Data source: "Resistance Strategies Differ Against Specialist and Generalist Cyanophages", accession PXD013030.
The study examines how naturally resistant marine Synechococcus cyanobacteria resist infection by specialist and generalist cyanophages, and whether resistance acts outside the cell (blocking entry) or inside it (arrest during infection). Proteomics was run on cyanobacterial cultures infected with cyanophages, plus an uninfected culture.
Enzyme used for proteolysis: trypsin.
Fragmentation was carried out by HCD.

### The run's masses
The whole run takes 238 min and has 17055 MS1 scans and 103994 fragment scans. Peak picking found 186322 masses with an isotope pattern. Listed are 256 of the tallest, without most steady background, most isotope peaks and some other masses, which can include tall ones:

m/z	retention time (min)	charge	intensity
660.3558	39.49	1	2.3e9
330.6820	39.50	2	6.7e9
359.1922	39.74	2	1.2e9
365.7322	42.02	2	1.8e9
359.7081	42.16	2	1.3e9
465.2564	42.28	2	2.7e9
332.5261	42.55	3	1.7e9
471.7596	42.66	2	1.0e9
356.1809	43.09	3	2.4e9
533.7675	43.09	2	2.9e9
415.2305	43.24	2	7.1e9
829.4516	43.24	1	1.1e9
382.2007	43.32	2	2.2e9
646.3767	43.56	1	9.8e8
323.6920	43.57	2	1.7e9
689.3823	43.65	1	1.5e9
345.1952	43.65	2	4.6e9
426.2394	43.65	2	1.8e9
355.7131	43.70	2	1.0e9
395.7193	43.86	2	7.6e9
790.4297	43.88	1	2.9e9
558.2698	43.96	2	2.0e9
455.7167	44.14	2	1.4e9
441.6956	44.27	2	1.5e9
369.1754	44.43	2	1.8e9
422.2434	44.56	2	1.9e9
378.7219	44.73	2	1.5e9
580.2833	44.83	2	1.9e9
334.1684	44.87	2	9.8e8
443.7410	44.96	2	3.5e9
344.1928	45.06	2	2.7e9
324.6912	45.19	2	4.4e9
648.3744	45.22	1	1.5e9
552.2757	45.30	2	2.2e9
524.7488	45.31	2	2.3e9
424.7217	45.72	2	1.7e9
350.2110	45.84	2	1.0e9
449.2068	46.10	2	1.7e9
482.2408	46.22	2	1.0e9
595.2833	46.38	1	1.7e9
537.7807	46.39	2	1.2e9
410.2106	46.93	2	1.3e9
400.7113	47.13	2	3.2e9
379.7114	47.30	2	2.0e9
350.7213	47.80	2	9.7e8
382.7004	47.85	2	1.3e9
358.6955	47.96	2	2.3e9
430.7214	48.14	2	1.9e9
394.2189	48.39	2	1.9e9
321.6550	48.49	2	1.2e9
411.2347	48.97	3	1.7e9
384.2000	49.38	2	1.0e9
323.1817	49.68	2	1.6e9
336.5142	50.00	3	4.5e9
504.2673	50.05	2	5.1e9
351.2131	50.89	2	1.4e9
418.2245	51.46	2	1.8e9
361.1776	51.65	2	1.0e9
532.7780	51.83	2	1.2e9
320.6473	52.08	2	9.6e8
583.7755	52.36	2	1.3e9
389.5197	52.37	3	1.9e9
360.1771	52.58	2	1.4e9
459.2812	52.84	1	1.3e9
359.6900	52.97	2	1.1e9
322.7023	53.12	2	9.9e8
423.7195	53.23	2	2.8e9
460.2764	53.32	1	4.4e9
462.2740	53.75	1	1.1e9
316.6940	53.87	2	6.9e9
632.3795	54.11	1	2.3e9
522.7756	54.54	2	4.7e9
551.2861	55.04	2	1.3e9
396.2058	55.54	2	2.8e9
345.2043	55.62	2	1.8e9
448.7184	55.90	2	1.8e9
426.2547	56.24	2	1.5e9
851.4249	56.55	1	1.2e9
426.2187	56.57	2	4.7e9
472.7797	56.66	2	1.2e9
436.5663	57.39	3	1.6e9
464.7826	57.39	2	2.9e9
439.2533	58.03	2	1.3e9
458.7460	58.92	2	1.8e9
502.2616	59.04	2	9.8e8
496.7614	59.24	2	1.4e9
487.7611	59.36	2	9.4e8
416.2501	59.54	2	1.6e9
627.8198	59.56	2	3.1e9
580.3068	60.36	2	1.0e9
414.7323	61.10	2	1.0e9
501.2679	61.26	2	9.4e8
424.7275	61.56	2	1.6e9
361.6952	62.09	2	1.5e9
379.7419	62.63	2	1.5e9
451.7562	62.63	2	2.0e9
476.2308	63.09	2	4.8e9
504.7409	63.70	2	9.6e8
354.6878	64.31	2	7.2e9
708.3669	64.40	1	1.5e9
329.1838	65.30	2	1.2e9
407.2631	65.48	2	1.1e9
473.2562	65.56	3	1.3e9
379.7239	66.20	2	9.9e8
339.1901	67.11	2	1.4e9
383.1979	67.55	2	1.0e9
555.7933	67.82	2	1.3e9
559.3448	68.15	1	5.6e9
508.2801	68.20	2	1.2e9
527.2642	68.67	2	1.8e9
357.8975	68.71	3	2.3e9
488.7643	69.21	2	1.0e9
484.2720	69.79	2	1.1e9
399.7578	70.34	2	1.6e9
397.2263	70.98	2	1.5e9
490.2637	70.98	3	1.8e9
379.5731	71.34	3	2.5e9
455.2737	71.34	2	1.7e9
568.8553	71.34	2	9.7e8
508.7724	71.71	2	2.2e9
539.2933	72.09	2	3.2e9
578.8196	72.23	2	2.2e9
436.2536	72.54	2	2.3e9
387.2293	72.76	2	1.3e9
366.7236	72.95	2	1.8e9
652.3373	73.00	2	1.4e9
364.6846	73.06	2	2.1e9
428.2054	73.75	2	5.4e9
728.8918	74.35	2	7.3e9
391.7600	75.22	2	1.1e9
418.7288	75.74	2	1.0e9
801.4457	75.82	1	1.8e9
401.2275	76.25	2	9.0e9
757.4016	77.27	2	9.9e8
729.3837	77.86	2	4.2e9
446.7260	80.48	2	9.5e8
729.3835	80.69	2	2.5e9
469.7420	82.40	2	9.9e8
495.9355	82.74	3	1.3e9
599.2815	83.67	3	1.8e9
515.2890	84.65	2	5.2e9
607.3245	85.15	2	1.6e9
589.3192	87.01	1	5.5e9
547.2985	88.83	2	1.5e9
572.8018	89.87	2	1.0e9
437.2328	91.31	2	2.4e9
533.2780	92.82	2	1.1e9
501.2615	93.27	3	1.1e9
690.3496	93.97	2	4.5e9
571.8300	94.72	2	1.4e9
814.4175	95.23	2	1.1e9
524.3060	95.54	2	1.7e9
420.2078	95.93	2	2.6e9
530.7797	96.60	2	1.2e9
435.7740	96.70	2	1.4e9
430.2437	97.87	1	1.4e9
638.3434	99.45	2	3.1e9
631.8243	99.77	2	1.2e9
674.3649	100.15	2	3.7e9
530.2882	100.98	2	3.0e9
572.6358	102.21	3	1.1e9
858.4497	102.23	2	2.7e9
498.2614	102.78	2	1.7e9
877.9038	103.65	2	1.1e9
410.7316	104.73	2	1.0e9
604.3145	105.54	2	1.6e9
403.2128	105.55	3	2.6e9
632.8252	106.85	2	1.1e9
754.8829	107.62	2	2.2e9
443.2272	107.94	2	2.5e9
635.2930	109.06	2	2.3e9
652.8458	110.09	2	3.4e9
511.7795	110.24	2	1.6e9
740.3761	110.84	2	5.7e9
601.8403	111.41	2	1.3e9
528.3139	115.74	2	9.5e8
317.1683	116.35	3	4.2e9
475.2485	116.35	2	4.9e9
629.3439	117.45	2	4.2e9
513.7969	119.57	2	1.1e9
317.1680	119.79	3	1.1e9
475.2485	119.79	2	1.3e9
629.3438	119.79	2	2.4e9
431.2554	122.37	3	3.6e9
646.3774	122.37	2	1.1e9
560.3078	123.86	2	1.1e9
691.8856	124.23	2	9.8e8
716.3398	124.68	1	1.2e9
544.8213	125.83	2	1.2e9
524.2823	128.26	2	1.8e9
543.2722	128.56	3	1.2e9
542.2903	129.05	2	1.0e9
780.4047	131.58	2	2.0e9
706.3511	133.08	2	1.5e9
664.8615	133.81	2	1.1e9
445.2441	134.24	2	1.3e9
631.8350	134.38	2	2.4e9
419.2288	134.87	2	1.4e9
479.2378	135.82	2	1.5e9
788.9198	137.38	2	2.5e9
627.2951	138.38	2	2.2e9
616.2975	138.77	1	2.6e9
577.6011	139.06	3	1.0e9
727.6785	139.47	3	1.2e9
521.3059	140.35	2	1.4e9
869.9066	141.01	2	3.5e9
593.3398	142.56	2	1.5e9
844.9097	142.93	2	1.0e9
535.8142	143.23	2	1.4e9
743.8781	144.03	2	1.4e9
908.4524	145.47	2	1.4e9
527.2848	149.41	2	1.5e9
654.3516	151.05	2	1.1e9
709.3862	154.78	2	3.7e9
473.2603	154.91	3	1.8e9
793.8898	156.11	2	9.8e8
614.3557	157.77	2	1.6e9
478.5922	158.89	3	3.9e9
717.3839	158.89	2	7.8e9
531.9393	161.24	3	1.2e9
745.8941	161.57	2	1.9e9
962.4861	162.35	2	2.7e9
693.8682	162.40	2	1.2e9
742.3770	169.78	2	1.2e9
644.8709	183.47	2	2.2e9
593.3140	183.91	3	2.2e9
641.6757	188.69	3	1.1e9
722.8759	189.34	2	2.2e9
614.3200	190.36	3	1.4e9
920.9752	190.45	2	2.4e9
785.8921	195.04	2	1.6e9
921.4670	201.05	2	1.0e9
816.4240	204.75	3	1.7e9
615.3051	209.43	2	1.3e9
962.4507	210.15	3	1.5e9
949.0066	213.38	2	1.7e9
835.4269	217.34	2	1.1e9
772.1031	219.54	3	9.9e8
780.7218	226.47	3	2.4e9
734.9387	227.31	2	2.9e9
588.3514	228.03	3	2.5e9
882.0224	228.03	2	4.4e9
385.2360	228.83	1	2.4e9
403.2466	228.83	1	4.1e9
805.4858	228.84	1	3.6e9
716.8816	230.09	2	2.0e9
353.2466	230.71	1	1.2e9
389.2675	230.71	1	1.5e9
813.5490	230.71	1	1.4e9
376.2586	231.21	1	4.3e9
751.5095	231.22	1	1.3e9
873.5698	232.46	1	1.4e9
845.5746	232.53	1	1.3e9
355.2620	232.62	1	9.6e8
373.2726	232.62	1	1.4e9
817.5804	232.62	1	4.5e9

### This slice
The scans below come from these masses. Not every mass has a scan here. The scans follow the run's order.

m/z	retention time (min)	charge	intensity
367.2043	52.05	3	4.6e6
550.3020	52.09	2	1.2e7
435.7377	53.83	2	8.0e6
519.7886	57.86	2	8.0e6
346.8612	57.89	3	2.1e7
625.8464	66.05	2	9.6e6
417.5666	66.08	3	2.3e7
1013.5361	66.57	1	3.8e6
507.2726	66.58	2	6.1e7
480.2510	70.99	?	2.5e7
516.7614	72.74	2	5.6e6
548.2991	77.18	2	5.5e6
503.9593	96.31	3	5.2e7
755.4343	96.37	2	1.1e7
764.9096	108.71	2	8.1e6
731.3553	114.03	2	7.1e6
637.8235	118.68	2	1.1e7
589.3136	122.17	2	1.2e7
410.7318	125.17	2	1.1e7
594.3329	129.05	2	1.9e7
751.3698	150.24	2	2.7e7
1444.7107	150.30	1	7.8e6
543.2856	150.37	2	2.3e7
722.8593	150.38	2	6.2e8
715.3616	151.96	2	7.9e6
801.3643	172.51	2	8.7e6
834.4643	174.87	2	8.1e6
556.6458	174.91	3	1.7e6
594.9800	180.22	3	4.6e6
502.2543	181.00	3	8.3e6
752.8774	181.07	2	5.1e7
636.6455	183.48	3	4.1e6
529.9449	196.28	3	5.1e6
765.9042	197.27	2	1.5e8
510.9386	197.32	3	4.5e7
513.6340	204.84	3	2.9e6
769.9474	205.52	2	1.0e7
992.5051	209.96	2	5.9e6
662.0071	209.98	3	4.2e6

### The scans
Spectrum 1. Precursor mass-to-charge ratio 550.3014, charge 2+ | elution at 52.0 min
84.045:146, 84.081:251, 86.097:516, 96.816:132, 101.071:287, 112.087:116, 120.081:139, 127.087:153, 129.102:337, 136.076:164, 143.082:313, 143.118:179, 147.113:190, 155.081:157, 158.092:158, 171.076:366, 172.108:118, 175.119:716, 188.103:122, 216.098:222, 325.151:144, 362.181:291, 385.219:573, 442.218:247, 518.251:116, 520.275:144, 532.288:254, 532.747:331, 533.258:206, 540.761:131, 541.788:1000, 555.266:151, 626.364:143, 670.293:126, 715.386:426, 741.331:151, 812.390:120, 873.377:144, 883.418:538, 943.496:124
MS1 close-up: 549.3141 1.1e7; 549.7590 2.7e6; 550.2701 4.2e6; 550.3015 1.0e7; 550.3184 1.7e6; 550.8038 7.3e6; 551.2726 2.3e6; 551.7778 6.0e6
First choice: RLDQLGNQR 0.99
Fragment ions:
175.119	y1+
715.386	y6+
943.496	y8+
385.219	b3+
626.364	b5+
158.092	y1-NH3+
541.788	prec-NH3++
84.045	immonium Q-NH3
86.097	immonium L/I
101.071	immonium Q
112.087	immonium R-NH3

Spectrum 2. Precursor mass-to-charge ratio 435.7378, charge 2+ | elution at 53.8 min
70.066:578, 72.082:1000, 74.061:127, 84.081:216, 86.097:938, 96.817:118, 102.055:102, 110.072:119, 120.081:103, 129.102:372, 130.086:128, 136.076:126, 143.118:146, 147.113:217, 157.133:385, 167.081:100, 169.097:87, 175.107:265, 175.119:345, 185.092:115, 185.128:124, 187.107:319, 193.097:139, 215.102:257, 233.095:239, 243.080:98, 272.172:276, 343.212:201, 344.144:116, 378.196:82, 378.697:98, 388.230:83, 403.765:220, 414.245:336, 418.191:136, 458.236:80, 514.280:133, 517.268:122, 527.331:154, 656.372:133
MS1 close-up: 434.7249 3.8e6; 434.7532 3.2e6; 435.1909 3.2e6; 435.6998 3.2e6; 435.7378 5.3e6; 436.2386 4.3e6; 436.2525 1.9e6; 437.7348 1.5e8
First choice: VDEIAPAR 0.98
Fragment ions:
175.119	y1+
343.212	y3+
414.245	y4+
527.331	y5+
656.372	y6+
215.102	b2+
344.144	b3+
187.107	a2+
157.133	internal IA-CO
169.097	internal AP
185.128	internal IA
70.066	immonium P
72.082	immonium V
86.097	immonium L/I
102.055	immonium E

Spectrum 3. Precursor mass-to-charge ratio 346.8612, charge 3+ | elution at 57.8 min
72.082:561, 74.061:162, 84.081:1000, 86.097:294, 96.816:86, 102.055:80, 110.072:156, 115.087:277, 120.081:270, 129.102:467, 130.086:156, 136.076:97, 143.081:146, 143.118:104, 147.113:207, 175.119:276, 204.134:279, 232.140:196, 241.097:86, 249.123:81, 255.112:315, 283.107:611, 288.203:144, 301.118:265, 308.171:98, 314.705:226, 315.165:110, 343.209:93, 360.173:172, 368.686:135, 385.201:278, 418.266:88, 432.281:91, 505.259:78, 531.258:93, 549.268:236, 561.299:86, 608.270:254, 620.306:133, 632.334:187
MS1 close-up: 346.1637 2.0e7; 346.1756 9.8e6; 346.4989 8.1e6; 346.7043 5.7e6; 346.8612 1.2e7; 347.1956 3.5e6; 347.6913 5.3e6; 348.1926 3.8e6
First choice: VAVHAITDGR 0.99
Fragment ions:
175.119	y1+
232.140	y2+
561.299	y5+
632.334	y6+
385.201	y7++
143.118	a2+
308.171	internal AVH
72.082	immonium V
74.061	immonium T
86.097	immonium L/I
110.072	immonium H

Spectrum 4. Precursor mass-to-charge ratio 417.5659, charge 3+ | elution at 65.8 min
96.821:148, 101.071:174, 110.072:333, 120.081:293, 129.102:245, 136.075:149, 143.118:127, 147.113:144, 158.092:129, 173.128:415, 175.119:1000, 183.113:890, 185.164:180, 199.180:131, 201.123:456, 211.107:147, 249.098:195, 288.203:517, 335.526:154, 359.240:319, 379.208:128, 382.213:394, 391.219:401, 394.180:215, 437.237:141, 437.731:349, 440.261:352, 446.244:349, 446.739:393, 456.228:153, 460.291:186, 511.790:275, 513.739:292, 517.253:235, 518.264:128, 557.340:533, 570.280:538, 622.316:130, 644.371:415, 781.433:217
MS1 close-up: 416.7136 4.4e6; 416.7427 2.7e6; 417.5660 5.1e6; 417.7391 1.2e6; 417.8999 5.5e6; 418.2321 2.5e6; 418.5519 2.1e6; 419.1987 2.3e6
First choice: EVLQHSPTAIR 0.99
Fragment ions:
175.119	y1+
288.203	y2+
359.240	y3+
460.291	y4+
557.340	y5+
644.371	y6+
781.433	y7+
391.219	y7++
511.790	y9++
158.092	y1-NH3+
382.213	y7-H2O++
446.244	y8-H2O++
446.739	y8-NH3++
211.107	b2-H2O+
201.123	a2+
379.208	internal LQH
101.071	immonium Q
110.072	immonium H

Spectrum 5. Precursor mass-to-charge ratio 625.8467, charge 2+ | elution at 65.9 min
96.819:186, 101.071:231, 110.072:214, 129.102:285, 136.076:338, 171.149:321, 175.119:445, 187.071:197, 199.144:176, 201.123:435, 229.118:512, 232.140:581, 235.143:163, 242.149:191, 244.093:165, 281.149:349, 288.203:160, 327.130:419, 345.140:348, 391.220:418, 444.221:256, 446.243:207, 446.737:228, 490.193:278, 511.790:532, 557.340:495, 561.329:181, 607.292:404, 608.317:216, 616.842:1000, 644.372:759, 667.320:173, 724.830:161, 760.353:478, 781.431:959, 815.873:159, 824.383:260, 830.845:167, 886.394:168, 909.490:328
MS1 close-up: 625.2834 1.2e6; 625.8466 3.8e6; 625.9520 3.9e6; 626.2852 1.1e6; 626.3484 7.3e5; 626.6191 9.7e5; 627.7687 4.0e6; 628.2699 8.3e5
Same neutral mass as scan 4, at another charge and at about the same time. The peaks in common include scan 4's y1+, y2+, y5+, y6+, y7+, y7++ and y9++.
First choice: EVLQHSPTAIR 0.99
Fragment ions:
175.119	y1+
288.203	y2+
557.340	y5+
644.372	y6+
781.431	y7+
391.220	y7++
909.490	y8+
511.790	y9++
561.329	y10++
229.118	b2+
446.243	y8-H2O++
201.123	a2+
616.842	prec-H2O++
242.149	internal LQ
101.071	immonium Q
110.072	immonium H

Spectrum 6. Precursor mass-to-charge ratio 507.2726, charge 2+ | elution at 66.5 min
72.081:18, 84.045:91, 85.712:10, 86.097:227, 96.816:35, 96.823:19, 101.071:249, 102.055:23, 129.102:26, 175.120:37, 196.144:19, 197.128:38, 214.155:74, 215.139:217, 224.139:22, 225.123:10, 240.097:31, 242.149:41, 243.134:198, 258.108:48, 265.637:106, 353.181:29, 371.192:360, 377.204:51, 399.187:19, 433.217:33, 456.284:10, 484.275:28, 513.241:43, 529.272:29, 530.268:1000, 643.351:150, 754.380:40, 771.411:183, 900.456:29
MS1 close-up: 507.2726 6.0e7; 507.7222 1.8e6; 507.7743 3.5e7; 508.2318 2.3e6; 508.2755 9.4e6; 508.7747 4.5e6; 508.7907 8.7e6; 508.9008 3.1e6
First choice: LEQLPGSNR 0.99
Fragment ions:
175.120	y1+
433.217	y4+
530.268	y5+
265.637	y5++
643.351	y6+
771.411	y7+
900.456	y8+
243.134	b2+
371.192	b3+
484.275	b4+
513.241	y5-NH3+
754.380	y7-NH3+
377.204	y7-H2O++
225.123	b2-H2O+
353.181	b3-H2O+
215.139	a2+
456.284	a4+
214.155	internal QL-CO
240.097	internal EQ-H2O
242.149	internal QL
258.108	internal EQ
84.045	immonium E-H2O
86.097	immonium L/I
101.071	immonium Q
102.055	immonium E

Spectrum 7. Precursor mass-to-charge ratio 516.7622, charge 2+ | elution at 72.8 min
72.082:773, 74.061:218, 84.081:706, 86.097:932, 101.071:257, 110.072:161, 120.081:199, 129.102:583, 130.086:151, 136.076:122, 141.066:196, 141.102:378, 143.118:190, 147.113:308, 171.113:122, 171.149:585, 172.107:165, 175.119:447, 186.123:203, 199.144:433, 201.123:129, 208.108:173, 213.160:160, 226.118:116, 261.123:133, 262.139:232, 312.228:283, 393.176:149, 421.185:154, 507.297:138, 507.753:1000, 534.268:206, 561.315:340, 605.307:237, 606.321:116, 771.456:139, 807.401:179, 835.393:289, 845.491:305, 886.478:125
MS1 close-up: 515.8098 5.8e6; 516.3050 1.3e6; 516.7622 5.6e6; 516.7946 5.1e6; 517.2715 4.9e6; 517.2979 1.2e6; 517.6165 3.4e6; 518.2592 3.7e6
First choice: QPTTALMDR 0.80
Fragment ions:
175.119	y1+
421.185	y3+
534.268	y4+
605.307	y5+
807.401	y7+
226.118	b2+
208.108	b2-H2O+
101.071	a1+
507.753	prec-H2O++
74.061	immonium T
86.097	immonium L/I

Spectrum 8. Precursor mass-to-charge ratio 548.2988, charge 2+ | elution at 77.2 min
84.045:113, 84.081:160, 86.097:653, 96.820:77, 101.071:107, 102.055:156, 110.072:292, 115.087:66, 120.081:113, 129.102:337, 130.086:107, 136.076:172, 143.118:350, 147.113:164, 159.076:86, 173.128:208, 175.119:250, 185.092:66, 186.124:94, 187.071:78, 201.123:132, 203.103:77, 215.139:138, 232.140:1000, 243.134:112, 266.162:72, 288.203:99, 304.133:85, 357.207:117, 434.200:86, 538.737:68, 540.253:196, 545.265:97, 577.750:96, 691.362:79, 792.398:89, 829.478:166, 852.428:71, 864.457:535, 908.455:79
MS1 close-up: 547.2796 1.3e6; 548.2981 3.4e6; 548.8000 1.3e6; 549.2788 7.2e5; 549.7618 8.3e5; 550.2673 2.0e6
First choice: none found

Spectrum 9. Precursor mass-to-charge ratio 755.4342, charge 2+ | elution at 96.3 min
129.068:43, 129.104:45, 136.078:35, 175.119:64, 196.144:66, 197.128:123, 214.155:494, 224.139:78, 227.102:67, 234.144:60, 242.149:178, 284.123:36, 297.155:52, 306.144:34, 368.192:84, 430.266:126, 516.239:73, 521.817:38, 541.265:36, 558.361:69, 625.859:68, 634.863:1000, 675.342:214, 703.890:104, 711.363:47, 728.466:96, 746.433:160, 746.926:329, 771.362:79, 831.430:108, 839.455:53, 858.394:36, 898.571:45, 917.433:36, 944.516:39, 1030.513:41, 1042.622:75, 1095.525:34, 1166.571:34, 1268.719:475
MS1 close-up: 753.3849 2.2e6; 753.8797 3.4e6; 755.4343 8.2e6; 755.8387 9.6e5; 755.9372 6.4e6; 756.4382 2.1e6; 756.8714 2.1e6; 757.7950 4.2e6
First choice: QIPEGSGIGIKPVSK 0.99
Fragment ions:
234.144	y2+
430.266	y4+
558.361	y5+
728.466	y7+
898.571	y9+
1042.622	y11+
521.817	y11++
1268.719	y13+
634.863	y13++
242.149	b2+
625.859	y13-H2O++
224.139	b2-H2O+
214.155	a2+
746.433	prec-H2O++
746.926	prec-NH3++
197.128	internal PV
227.102	internal PE
284.123	internal PEG
541.265	internal PEGSGI

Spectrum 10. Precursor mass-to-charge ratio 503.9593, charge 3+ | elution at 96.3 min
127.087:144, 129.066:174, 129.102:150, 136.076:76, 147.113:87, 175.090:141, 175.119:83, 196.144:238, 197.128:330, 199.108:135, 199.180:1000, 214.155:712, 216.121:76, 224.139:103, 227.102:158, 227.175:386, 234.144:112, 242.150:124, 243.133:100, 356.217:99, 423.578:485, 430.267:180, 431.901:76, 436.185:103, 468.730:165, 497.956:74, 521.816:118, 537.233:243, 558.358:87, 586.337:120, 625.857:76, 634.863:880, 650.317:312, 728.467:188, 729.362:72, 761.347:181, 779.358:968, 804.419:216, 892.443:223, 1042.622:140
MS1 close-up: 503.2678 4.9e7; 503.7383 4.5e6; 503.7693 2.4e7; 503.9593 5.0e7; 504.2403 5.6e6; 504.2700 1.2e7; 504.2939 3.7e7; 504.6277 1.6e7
Same neutral mass as scan 9, in a different charge state and at about the same time. Recurring here: that scan's b2+, y2+, y4+, y5+, y7+, y11+, y11++ and y13++.
First choice: QIPEGSGIGIKPVSK 0.99
Fragment ions:
147.113	y1+
234.144	y2+
430.267	y4+
558.358	y5+
728.467	y7+
1042.622	y11+
521.816	y11++
586.337	y12++
634.863	y13++
423.578	y13+++
242.150	b2+
129.102	y1-H2O+
625.857	y13-H2O++
224.139	b2-H2O+
214.155	a2+
497.956	prec-H2O+++

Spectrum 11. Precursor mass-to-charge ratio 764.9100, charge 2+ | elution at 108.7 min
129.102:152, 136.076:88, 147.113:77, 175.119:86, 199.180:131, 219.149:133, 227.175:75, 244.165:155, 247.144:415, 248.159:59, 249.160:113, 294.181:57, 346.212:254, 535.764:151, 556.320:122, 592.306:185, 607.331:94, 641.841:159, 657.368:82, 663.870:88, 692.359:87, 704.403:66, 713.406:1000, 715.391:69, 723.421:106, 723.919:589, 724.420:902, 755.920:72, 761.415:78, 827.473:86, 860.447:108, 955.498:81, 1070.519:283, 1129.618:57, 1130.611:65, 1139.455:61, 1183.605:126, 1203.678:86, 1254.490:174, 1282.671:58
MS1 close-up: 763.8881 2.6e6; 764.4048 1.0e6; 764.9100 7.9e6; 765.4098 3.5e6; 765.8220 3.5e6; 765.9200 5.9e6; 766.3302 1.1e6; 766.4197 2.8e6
First choice: VFVIN[Deamidated]GHGGNIATTK 0.99
Fragment ions:
147.113	y1+
248.159	y2+
761.415	y8+
955.498	y10+
1070.519	y11+
535.764	y11++
1183.605	y12+
592.306	y12++
1282.671	y13+
641.841	y13++
247.144	b2+
346.212	b3+
129.102	y1-H2O+
219.149	a2+

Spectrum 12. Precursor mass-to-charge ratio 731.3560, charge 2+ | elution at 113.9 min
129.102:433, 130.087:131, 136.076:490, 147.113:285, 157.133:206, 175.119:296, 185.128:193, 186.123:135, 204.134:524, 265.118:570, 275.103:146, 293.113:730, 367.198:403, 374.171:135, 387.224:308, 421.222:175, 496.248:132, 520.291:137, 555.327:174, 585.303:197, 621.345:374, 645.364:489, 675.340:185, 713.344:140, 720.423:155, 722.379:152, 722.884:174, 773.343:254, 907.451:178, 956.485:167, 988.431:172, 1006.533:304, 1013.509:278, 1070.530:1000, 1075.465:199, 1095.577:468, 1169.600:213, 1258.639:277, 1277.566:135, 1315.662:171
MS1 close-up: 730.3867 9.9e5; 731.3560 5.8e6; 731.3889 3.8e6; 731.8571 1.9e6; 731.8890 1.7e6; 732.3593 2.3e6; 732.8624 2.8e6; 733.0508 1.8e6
First choice: EYVGGGYVTVM[Dioxidation]VR 0.35
Fragment ions:
175.119	y1+
956.485	y8+
1013.509	y9+
1070.530	y10+
1169.600	y11+
585.303	y11++
293.113	b2+
275.103	b2-H2O+
374.171	b3-H2O+
265.118	a2+
136.076	immonium Y

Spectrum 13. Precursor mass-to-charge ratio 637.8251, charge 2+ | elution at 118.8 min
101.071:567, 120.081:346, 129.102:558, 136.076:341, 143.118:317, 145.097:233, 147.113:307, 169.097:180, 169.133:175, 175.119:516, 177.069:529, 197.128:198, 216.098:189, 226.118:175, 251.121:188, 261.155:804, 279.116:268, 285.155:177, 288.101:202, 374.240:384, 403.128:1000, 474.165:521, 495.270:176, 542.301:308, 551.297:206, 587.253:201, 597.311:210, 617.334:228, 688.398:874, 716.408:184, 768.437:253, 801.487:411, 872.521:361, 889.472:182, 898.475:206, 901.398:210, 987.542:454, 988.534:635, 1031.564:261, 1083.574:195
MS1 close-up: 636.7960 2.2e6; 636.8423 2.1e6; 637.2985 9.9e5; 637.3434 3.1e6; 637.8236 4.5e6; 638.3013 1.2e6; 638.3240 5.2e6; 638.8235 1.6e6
First choice: NEPAFVASVANR 0.90
Fragment ions:
175.119	y1+
617.334	y6+
716.408	y7+
1031.564	y10+
216.098	a2+
120.081	immonium F

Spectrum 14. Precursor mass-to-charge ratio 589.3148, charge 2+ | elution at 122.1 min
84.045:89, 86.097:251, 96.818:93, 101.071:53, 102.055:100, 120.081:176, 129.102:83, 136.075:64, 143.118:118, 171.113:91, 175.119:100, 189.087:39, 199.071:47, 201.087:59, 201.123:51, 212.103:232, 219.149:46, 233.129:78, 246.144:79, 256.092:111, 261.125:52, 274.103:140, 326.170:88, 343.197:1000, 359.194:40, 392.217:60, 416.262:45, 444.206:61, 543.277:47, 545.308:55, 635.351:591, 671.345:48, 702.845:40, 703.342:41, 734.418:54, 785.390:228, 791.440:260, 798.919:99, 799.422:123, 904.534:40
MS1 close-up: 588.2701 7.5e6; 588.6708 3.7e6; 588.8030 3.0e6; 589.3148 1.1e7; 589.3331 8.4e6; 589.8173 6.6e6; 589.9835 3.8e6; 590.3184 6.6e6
First choice: ASDLGVPLYSR 0.99
Fragment ions:
175.119	y1+
635.351	y5+
734.418	y6+
791.440	y7+
274.103	b3+
444.206	b5+
543.277	b6+
256.092	b3-H2O+
86.097	immonium L/I
136.075	immonium Y

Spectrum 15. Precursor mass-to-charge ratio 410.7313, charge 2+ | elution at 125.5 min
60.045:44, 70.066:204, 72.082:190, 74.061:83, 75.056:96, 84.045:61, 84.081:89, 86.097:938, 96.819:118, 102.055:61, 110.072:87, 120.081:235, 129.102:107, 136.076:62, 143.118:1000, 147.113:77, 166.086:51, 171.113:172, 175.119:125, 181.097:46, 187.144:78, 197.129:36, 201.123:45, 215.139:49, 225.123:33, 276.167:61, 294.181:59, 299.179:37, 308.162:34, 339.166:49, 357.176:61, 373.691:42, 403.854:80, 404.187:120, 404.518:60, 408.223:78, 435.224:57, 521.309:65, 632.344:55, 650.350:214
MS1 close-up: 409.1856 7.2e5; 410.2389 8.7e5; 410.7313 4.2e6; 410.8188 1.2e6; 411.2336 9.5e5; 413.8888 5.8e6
First choice: GIELNFK 0.99
Fragment ions:
147.113	y1+
294.181	y2+
408.223	y3+
521.309	y4+
650.350	y5+
171.113	b2+
129.102	y1-H2O+
632.344	y5-H2O+
143.118	a2+
339.166	internal ELN-H2O
357.176	internal ELN
84.045	immonium E-H2O
84.081	immonium K-NH3
86.097	immonium L/I
102.055	immonium E
120.081	immonium F

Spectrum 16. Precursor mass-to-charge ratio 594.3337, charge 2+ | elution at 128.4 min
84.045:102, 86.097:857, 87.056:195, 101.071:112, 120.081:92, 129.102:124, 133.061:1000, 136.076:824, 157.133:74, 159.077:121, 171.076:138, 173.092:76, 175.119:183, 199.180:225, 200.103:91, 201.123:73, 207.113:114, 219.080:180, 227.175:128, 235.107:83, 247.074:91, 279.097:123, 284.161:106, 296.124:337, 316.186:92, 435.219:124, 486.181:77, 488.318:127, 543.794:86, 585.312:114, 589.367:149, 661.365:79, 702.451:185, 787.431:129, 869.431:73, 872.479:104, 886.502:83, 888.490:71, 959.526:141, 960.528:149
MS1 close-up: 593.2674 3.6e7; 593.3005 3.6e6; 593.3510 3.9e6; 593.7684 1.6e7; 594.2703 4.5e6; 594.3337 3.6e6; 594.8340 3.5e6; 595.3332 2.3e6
First choice: STLVNQLVGEK 0.60
Fragment ions:
787.431	y7+
886.502	y8+
129.102	y1-H2O+
171.076	b2-H2O+
284.161	b3-H2O+
84.045	immonium E-H2O
86.097	immonium L/I
87.056	immonium N
101.071	immonium Q

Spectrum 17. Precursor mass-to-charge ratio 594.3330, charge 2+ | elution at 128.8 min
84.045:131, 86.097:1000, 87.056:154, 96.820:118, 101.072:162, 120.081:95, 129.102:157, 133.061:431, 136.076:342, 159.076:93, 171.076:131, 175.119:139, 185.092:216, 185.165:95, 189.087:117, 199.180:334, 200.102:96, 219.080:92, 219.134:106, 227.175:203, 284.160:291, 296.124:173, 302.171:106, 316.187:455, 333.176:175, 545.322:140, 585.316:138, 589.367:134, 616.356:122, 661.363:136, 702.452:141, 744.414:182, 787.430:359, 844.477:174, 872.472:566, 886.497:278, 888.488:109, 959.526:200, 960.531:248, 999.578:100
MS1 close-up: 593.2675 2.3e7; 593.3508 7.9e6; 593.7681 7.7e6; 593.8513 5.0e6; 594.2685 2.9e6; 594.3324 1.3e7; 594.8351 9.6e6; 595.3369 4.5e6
First choice: STLVNQLVGEK 0.99
Fragment ions:
333.176	y3+
545.322	y5+
787.430	y7+
886.497	y8+
999.578	y9+
189.087	b2+
302.171	b3+
129.102	y1-H2O+
171.076	b2-H2O+
284.160	b3-H2O+
84.045	immonium E-H2O
86.097	immonium L/I
87.056	immonium N
101.072	immonium Q

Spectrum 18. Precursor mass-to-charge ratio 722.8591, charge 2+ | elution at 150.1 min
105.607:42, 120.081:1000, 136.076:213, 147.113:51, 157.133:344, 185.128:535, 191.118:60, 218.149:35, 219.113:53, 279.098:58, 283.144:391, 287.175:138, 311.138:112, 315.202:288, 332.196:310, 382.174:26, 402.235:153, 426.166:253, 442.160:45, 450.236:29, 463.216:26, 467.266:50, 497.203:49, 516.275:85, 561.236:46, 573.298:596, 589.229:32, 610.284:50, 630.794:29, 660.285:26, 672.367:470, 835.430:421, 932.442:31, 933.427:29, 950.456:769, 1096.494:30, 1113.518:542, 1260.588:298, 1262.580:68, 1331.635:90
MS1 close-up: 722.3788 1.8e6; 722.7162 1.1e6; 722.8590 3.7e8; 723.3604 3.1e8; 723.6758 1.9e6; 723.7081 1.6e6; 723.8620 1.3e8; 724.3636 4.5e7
First choice: LAFYDYVGNSPAK 0.99
Fragment ions:
147.113	y1+
218.149	y2+
315.202	y3+
402.235	y4+
516.275	y5+
573.298	y6+
672.367	y7+
835.430	y8+
950.456	y9+
1113.518	y10+
1260.588	y11+
630.794	y11++
1331.635	y12+
185.128	b2+
332.196	b3+
610.284	b5+
932.442	y9-H2O+
933.427	y9-NH3+
1096.494	y10-NH3+
157.133	a2+
191.118	internal AF-CO
219.113	internal AF
279.098	internal YD
283.144	internal FY-CO
311.138	internal FY
382.174	internal AFY
426.166	internal FYD
442.160	internal YDY
497.203	internal AFYD
589.229	internal FYDY
120.081	immonium F
136.076	immonium Y

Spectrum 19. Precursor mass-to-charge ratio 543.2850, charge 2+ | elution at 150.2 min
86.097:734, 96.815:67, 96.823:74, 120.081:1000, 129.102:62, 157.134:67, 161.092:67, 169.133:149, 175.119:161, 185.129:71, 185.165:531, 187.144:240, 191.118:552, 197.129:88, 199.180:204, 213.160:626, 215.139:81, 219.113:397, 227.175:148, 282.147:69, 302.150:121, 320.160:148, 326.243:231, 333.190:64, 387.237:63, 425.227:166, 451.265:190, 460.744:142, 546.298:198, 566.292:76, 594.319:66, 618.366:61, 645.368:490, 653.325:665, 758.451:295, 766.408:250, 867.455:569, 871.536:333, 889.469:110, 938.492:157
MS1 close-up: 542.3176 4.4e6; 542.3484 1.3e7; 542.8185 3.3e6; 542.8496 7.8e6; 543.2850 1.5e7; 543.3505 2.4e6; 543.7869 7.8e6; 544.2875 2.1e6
First choice: FATLSDLYR 0.99
Fragment ions:
175.119	y1+
451.265	y3+
566.292	y4+
653.325	y5+
766.408	y6+
867.455	y7+
938.492	y8+
219.113	b2+
320.160	b3+
425.227	y7-H2O++
460.744	y8-H2O++
302.150	b3-H2O+
191.118	a2+
187.144	internal TL-CO
197.129	internal TL-H2O
215.139	internal TL
86.097	immonium L/I
120.081	immonium F
Further peaks fit a co-eluting peptide: VLLIVNVASR/2 at m/z 542.35, with b2+ 213.160, b3+ 326.243, y3+ 333.190, y5+ 546.298, y6+ 645.368, y7+ 758.451, y8+ 871.536

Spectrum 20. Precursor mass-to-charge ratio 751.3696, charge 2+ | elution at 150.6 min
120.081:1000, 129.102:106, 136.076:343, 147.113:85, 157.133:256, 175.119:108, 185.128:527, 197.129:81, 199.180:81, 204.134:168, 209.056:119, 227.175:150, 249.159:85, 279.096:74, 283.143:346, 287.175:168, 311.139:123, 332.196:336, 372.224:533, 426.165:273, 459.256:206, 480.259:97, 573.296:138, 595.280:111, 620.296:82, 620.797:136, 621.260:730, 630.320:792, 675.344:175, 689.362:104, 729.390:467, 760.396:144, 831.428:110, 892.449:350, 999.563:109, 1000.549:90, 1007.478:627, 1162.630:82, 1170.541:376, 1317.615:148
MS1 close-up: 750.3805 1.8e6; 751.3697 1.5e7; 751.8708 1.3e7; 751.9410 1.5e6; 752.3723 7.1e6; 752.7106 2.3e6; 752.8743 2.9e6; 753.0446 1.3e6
First choice: unknown

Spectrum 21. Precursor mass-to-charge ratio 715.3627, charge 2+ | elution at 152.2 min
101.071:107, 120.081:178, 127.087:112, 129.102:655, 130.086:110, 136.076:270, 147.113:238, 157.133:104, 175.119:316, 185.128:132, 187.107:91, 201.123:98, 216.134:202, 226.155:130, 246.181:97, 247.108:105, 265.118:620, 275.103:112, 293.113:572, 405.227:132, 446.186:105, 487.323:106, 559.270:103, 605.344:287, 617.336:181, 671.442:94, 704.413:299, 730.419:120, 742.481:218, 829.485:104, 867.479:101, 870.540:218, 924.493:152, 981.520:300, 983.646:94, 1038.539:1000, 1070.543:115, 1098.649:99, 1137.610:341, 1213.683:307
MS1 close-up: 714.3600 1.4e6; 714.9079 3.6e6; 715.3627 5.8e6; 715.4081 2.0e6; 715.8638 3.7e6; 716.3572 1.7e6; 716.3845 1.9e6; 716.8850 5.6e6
First choice: EYVGGGYVTVMVR 0.99
Fragment ions:
175.119	y1+
405.227	y3+
605.344	y5+
704.413	y6+
867.479	y7+
924.493	y8+
981.520	y9+
1038.539	y10+
1137.610	y11+
293.113	b2+
275.103	b2-H2O+
265.118	a2+
201.123	internal VT
136.076	immonium Y
Further peaks fit a co-eluting peptide: SKDDLQAAIQLVK/2 at m/z 714.91, with y1+ 147.113, b2+ 216.134, y2+ 246.181, b4+ 446.186, y4+ 487.323, b5+ 559.270, y6+ 671.442, y7+ 742.481, y8+ 870.540, b10+ 1070.543, y10+ 1098.649, y11+ 1213.683

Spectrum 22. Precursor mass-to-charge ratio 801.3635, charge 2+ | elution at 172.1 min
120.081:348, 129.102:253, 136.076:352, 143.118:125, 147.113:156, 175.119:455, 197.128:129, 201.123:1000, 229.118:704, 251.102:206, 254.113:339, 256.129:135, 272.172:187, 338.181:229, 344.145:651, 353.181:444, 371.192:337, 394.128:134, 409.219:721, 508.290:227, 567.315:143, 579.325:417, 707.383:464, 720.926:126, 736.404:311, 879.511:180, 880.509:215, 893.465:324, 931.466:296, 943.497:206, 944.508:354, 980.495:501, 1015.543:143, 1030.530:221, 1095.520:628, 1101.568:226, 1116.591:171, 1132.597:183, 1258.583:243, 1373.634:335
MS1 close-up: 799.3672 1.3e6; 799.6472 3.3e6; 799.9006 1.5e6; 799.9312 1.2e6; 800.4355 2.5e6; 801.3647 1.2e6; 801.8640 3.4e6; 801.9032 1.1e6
First choice: DLDYDSWQAVAYR 0.99
Fragment ions:
175.119	y1+
338.181	y2+
409.219	y3+
508.290	y4+
579.325	y5+
707.383	y6+
893.465	y7+
980.495	y8+
1095.520	y9+
1258.583	y10+
229.118	b2+
344.145	b3+
201.123	a2+
394.128	internal DYD
136.076	immonium Y

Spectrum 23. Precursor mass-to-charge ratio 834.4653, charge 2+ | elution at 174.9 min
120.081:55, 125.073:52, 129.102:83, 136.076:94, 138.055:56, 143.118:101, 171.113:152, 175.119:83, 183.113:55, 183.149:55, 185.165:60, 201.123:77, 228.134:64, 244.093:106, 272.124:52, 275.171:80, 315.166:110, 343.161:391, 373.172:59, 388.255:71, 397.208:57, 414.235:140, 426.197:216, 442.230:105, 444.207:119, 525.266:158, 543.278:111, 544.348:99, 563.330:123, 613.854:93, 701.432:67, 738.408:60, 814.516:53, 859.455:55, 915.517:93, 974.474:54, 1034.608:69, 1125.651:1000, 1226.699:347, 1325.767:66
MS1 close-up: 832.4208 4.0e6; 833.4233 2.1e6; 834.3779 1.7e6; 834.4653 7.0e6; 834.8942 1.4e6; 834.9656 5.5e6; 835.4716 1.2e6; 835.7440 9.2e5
First choice: VAGDVTPIEEIGVIGAK 0.99
Fragment ions:
275.171	y3+
388.255	y4+
544.348	y6+
915.517	y9+
1125.651	y11+
563.330	y11++
1226.699	y12+
613.854	y12++
1325.767	y13+
171.113	b2+
228.134	b3+
343.161	b4+
442.230	b5+
543.278	b6+
129.102	y1-H2O+
201.123	y2-NH3+
525.266	b6-H2O+
143.118	a2+
315.166	a4+
414.235	a5+
244.093	internal AGD
272.124	internal GDV
373.172	internal GDVT

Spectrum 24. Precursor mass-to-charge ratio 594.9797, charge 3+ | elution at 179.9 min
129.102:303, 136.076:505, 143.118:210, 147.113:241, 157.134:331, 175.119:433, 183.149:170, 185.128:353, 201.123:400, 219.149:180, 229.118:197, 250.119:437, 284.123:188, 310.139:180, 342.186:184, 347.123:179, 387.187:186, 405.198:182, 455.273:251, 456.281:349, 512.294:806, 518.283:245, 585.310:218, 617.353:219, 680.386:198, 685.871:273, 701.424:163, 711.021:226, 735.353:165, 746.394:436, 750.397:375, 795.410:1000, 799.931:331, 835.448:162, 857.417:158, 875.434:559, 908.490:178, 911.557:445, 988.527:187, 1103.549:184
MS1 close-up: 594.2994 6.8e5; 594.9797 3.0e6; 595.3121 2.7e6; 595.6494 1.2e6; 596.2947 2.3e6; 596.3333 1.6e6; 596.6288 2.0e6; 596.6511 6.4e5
First choice: RGQLGPADLEEVLEEK 0.99
Fragment ions:
147.113	y1+
405.198	y3+
518.283	y4+
617.353	y5+
746.394	y6+
875.434	y7+
988.527	y8+
1103.549	y9+
342.186	b3+
455.273	b4+
512.294	b5+
680.386	b7+
795.410	b8+
908.490	b9+
129.102	y1-H2O+
387.187	y3-H2O+
857.417	y7-H2O+
201.123	internal DL-CO
229.118	internal DL
284.123	internal PAD

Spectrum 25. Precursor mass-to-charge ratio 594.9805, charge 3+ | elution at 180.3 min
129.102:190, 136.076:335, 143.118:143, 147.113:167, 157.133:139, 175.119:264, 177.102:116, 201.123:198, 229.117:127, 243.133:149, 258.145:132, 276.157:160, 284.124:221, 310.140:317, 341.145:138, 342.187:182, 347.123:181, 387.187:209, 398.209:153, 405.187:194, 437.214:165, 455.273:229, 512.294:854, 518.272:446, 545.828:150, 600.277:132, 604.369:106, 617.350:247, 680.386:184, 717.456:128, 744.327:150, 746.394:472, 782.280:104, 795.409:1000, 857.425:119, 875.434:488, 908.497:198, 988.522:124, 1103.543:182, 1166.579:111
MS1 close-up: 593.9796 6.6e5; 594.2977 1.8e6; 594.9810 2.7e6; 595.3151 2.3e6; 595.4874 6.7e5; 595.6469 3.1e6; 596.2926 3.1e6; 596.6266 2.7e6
The same precursor as scan 24 and at about the same time. Shared peaks include scan 24's b8+, b9+, y1+, y5+, y6+, y7+, y8+ and y9+.
First choice: RGQLGPADLEEVLEEK 0.99
Fragment ions:
147.113	y1+
276.157	y2+
617.350	y5+
746.394	y6+
875.434	y7+
988.522	y8+
1103.543	y9+
342.187	b3+
455.273	b4+
512.294	b5+
680.386	b7+
795.409	b8+
398.209	b8++
908.497	b9+
1166.579	b11+
129.102	y1-H2O+
258.145	y2-H2O+
387.187	y3-H2O+
857.425	y7-H2O+
201.123	internal DL-CO
229.117	internal DL
243.133	internal LE
284.124	internal PAD
341.145	internal GPAD

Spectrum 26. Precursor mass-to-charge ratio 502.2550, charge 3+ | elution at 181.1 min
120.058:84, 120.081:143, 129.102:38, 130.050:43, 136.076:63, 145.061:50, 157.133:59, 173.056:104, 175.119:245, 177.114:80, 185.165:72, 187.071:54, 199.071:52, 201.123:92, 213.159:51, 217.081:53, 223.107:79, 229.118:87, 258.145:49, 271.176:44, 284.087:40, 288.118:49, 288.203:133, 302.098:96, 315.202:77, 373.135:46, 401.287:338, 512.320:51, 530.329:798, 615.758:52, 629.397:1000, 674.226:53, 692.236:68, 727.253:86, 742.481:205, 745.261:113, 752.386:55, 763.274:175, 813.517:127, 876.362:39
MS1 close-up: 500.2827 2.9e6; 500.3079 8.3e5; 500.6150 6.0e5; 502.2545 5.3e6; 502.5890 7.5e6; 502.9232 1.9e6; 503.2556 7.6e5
First choice: DGESSSEAIVELIR 0.99
Fragment ions:
175.119	y1+
288.203	y2+
401.287	y3+
530.329	y4+
629.397	y5+
315.202	y5++
742.481	y6+
813.517	y7+
173.056	b2+
302.098	b3+
692.236	b7+
763.274	b8+
876.362	b9+
271.176	y2-NH3+
512.320	y4-H2O+
284.087	b3-H2O+
674.226	b7-H2O+
745.261	b8-H2O+
145.061	a2+
185.165	internal IV-CO
187.071	internal GE
199.071	internal ES-H2O
201.123	internal VE-CO
213.159	internal IV
217.081	internal ES
229.118	internal VE
288.118	internal SEA

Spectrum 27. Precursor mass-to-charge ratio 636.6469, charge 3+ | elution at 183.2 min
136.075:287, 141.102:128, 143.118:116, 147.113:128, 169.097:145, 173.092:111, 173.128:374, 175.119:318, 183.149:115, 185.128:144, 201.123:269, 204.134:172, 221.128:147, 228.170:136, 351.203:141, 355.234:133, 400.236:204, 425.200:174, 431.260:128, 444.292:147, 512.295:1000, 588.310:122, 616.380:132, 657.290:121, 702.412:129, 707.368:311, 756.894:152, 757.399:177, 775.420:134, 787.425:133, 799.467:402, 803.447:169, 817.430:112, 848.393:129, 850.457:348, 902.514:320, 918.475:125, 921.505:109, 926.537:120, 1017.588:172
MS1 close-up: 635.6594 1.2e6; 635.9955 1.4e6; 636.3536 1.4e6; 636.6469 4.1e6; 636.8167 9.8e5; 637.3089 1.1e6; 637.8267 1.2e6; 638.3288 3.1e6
First choice: YGIHPSYIQEMINDAR as its M+1 isotope 0.50 / TAALYRGNAGM[Oxidation]TPPTDAAI as its M+1 isotope 0.05
The evidence is split between these peptides.
Fragment ions for the leading candidate:
175.119	y1+
588.310	y5+
848.393	y7+
136.075	immonium Y

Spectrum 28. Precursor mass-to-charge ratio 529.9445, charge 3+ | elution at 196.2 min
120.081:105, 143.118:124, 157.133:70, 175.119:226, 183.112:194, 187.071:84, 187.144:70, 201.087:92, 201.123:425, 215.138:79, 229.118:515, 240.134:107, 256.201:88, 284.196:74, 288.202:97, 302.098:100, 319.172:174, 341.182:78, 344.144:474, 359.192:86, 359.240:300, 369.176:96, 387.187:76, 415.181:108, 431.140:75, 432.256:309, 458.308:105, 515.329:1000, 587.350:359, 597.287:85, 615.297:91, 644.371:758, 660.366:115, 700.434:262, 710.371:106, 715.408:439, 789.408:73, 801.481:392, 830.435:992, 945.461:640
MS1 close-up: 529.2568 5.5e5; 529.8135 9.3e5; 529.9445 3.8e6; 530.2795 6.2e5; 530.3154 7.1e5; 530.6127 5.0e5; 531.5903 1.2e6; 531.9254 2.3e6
First choice: [Carbamidomethyl]-LLEDSLAEEVLSGR 0.70
Fragment ions:
175.119	y1+
319.172	y3+
432.256	y4+
660.366	y6+
789.408	y7+
284.196	b2+
615.297	b5+
597.287	b5-H2O+
710.371	b6-H2O+
143.118	a1+
256.201	a2+

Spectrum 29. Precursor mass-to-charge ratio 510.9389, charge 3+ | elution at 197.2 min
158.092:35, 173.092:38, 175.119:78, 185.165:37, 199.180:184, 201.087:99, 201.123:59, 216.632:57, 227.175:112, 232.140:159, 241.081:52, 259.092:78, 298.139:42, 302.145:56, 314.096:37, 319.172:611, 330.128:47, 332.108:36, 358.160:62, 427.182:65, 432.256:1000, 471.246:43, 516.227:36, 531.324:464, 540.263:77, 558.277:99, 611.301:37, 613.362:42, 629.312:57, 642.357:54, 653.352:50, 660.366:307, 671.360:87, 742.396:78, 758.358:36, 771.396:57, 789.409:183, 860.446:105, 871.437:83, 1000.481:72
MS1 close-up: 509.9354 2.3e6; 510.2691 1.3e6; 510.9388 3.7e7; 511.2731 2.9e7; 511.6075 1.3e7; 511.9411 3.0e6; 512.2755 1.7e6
First choice: LLEDSLAEEVLSGR 0.99
Fragment ions:
175.119	y1+
232.140	y2+
319.172	y3+
432.256	y4+
216.632	y4++
531.324	y5+
660.366	y6+
789.409	y7+
860.446	y8+
227.175	b2+
471.246	b4+
558.277	b5+
671.360	b6+
742.396	b7+
871.437	b8+
1000.481	b9+
158.092	y1-NH3+
302.145	y3-NH3+
642.357	y6-H2O+
771.396	y7-H2O+
540.263	b5-H2O+
653.352	b6-H2O+
199.180	a2+
173.092	internal AE-CO
201.087	internal AE
201.123	internal SL
241.081	internal EE-H2O
259.092	internal EE
314.096	internal EDS-H2O
330.128	internal AEE
332.108	internal EDS
358.160	internal LED

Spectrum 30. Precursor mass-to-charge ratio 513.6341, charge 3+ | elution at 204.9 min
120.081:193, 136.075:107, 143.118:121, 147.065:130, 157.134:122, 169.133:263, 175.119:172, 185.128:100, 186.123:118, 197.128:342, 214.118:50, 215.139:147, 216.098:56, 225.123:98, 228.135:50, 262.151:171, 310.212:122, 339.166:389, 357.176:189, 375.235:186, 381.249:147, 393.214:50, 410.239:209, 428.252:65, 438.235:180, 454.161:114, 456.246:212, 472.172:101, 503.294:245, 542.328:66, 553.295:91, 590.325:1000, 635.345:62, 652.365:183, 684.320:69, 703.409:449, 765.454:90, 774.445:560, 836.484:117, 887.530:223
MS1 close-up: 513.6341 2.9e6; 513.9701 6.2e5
First choice: ELNVPVIALSQLSR 0.99
Fragment ions:
175.119	y1+
262.151	y2+
375.235	y3+
503.294	y4+
590.325	y5+
703.409	y6+
774.445	y7+
887.530	y8+
542.328	y10++
357.176	b3+
456.246	b4+
553.295	b5+
652.365	b6+
765.454	b7+
836.484	b8+
225.123	b2-H2O+
339.166	b3-H2O+
438.235	b4-H2O+
635.345	b6-NH3+
215.139	a2+
428.252	a4+
157.134	internal IA-CO
169.133	internal VP-CO
185.128	internal IA
186.123	internal NV-CO
197.128	internal VP
214.118	internal NV
216.098	internal SQ
228.135	internal LN
310.212	internal PVI
381.249	internal PVIA
410.239	internal NVPV

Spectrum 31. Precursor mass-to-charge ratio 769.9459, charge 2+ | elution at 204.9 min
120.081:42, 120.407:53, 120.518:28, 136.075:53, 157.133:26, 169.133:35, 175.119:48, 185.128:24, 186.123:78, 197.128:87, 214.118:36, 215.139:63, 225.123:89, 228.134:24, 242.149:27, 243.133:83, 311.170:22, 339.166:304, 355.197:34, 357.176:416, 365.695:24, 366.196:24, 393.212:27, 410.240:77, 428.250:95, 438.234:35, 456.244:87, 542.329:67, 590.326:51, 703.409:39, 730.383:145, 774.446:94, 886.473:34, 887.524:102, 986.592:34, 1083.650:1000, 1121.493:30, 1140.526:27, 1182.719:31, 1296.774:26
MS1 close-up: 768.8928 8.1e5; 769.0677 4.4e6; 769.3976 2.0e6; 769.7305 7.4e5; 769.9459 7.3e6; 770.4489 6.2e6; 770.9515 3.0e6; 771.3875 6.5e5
Same neutral mass as scan 30, at another charge and at about the same time. Recurring here: scan 30's b3+, b4+, y1+, y5+, y6+, y7+, y8+ and y10++.
First choice: ELNVPVIALSQLSR 0.99
Fragment ions:
175.119	y1+
590.326	y5+
703.409	y6+
774.446	y7+
887.524	y8+
986.592	y9+
1083.650	y10+
542.329	y10++
1182.719	y11+
243.133	b2+
357.176	b3+
456.244	b4+
225.123	b2-H2O+
339.166	b3-H2O+
438.234	b4-H2O+
215.139	a2+
428.250	a4+
157.133	internal IA-CO
169.133	internal VP-CO
185.128	internal IA
186.123	internal NV-CO
197.128	internal VP
214.118	internal NV
228.134	internal LN
242.149	internal QL
311.170	internal NVP
410.240	internal NVPV

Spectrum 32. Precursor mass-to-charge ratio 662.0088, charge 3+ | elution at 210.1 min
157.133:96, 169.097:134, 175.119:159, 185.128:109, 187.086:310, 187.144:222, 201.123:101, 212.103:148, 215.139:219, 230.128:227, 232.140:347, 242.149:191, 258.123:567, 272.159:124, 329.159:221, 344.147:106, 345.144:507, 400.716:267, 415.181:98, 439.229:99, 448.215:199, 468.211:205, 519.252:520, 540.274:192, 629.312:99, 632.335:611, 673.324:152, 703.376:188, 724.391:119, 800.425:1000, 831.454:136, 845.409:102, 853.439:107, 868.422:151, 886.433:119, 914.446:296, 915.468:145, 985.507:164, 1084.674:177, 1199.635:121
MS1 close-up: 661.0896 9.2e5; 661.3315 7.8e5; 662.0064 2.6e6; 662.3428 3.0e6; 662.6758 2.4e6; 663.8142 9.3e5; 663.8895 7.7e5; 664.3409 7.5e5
First choice: AWALDDITLANPALATDGR 0.99
Fragment ions:
175.119	y1+
232.140	y2+
448.215	y4+
519.252	y5+
632.335	y6+
703.376	y7+
800.425	y8+
400.716	y8++
985.507	y10+
1199.635	y12+
258.123	b2+
329.159	b3+
886.433	b8+
868.422	b8-H2O+
230.128	a2+
157.133	internal AL-CO
169.097	internal PA
185.128	internal AL
187.144	internal IT-CO
212.103	internal NP
215.139	internal IT
344.147	internal LDD
415.181	internal ALDD

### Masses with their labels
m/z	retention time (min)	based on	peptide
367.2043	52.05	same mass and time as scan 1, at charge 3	RLDQLGNQR
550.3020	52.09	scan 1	RLDQLGNQR
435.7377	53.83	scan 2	VDEIAPAR
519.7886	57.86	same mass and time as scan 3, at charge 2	VAVHAITDGR
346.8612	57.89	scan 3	VAVHAITDGR
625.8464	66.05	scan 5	EVLQHSPTAIR
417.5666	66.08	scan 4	EVLQHSPTAIR
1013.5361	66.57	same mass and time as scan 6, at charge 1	LEQLPGSNR
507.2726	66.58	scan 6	LEQLPGSNR
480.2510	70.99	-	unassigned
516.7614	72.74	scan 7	QPTTALMDR (uncertain)
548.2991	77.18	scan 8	unassigned
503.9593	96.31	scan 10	QIPEGSGIGIKPVSK
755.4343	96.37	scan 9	QIPEGSGIGIKPVSK
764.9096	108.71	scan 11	VFVIN[Deamidated]GHGGNIATTK
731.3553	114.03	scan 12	EYVGGGYVTVM[Dioxidation]VR (only a guess)
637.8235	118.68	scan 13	NEPAFVASVANR
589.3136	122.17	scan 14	ASDLGVPLYSR
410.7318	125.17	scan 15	GIELNFK
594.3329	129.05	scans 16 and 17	STLVNQLVGEK
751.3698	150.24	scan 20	unassigned
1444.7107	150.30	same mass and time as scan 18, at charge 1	LAFYDYVGNSPAK
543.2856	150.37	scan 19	FATLSDLYR
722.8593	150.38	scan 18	LAFYDYVGNSPAK
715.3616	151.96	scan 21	EYVGGGYVTVMVR
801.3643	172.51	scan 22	DLDYDSWQAVAYR
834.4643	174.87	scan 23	VAGDVTPIEEIGVIGAK
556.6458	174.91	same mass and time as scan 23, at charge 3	VAGDVTPIEEIGVIGAK
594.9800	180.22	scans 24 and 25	RGQLGPADLEEVLEEK
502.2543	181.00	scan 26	DGESSSEAIVELIR
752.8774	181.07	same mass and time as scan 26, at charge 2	DGESSSEAIVELIR
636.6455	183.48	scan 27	YGIHPSYIQEMINDAR as its M+1 isotope (uncertain)
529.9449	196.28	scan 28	[Carbamidomethyl]-LLEDSLAEEVLSGR (uncertain)
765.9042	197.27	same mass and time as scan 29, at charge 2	LLEDSLAEEVLSGR
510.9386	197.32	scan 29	LLEDSLAEEVLSGR
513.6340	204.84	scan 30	ELNVPVIALSQLSR
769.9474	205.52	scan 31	ELNVPVIALSQLSR
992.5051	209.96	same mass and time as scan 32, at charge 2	AWALDDITLANPALATDGR
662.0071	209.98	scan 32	AWALDDITLANPALATDGR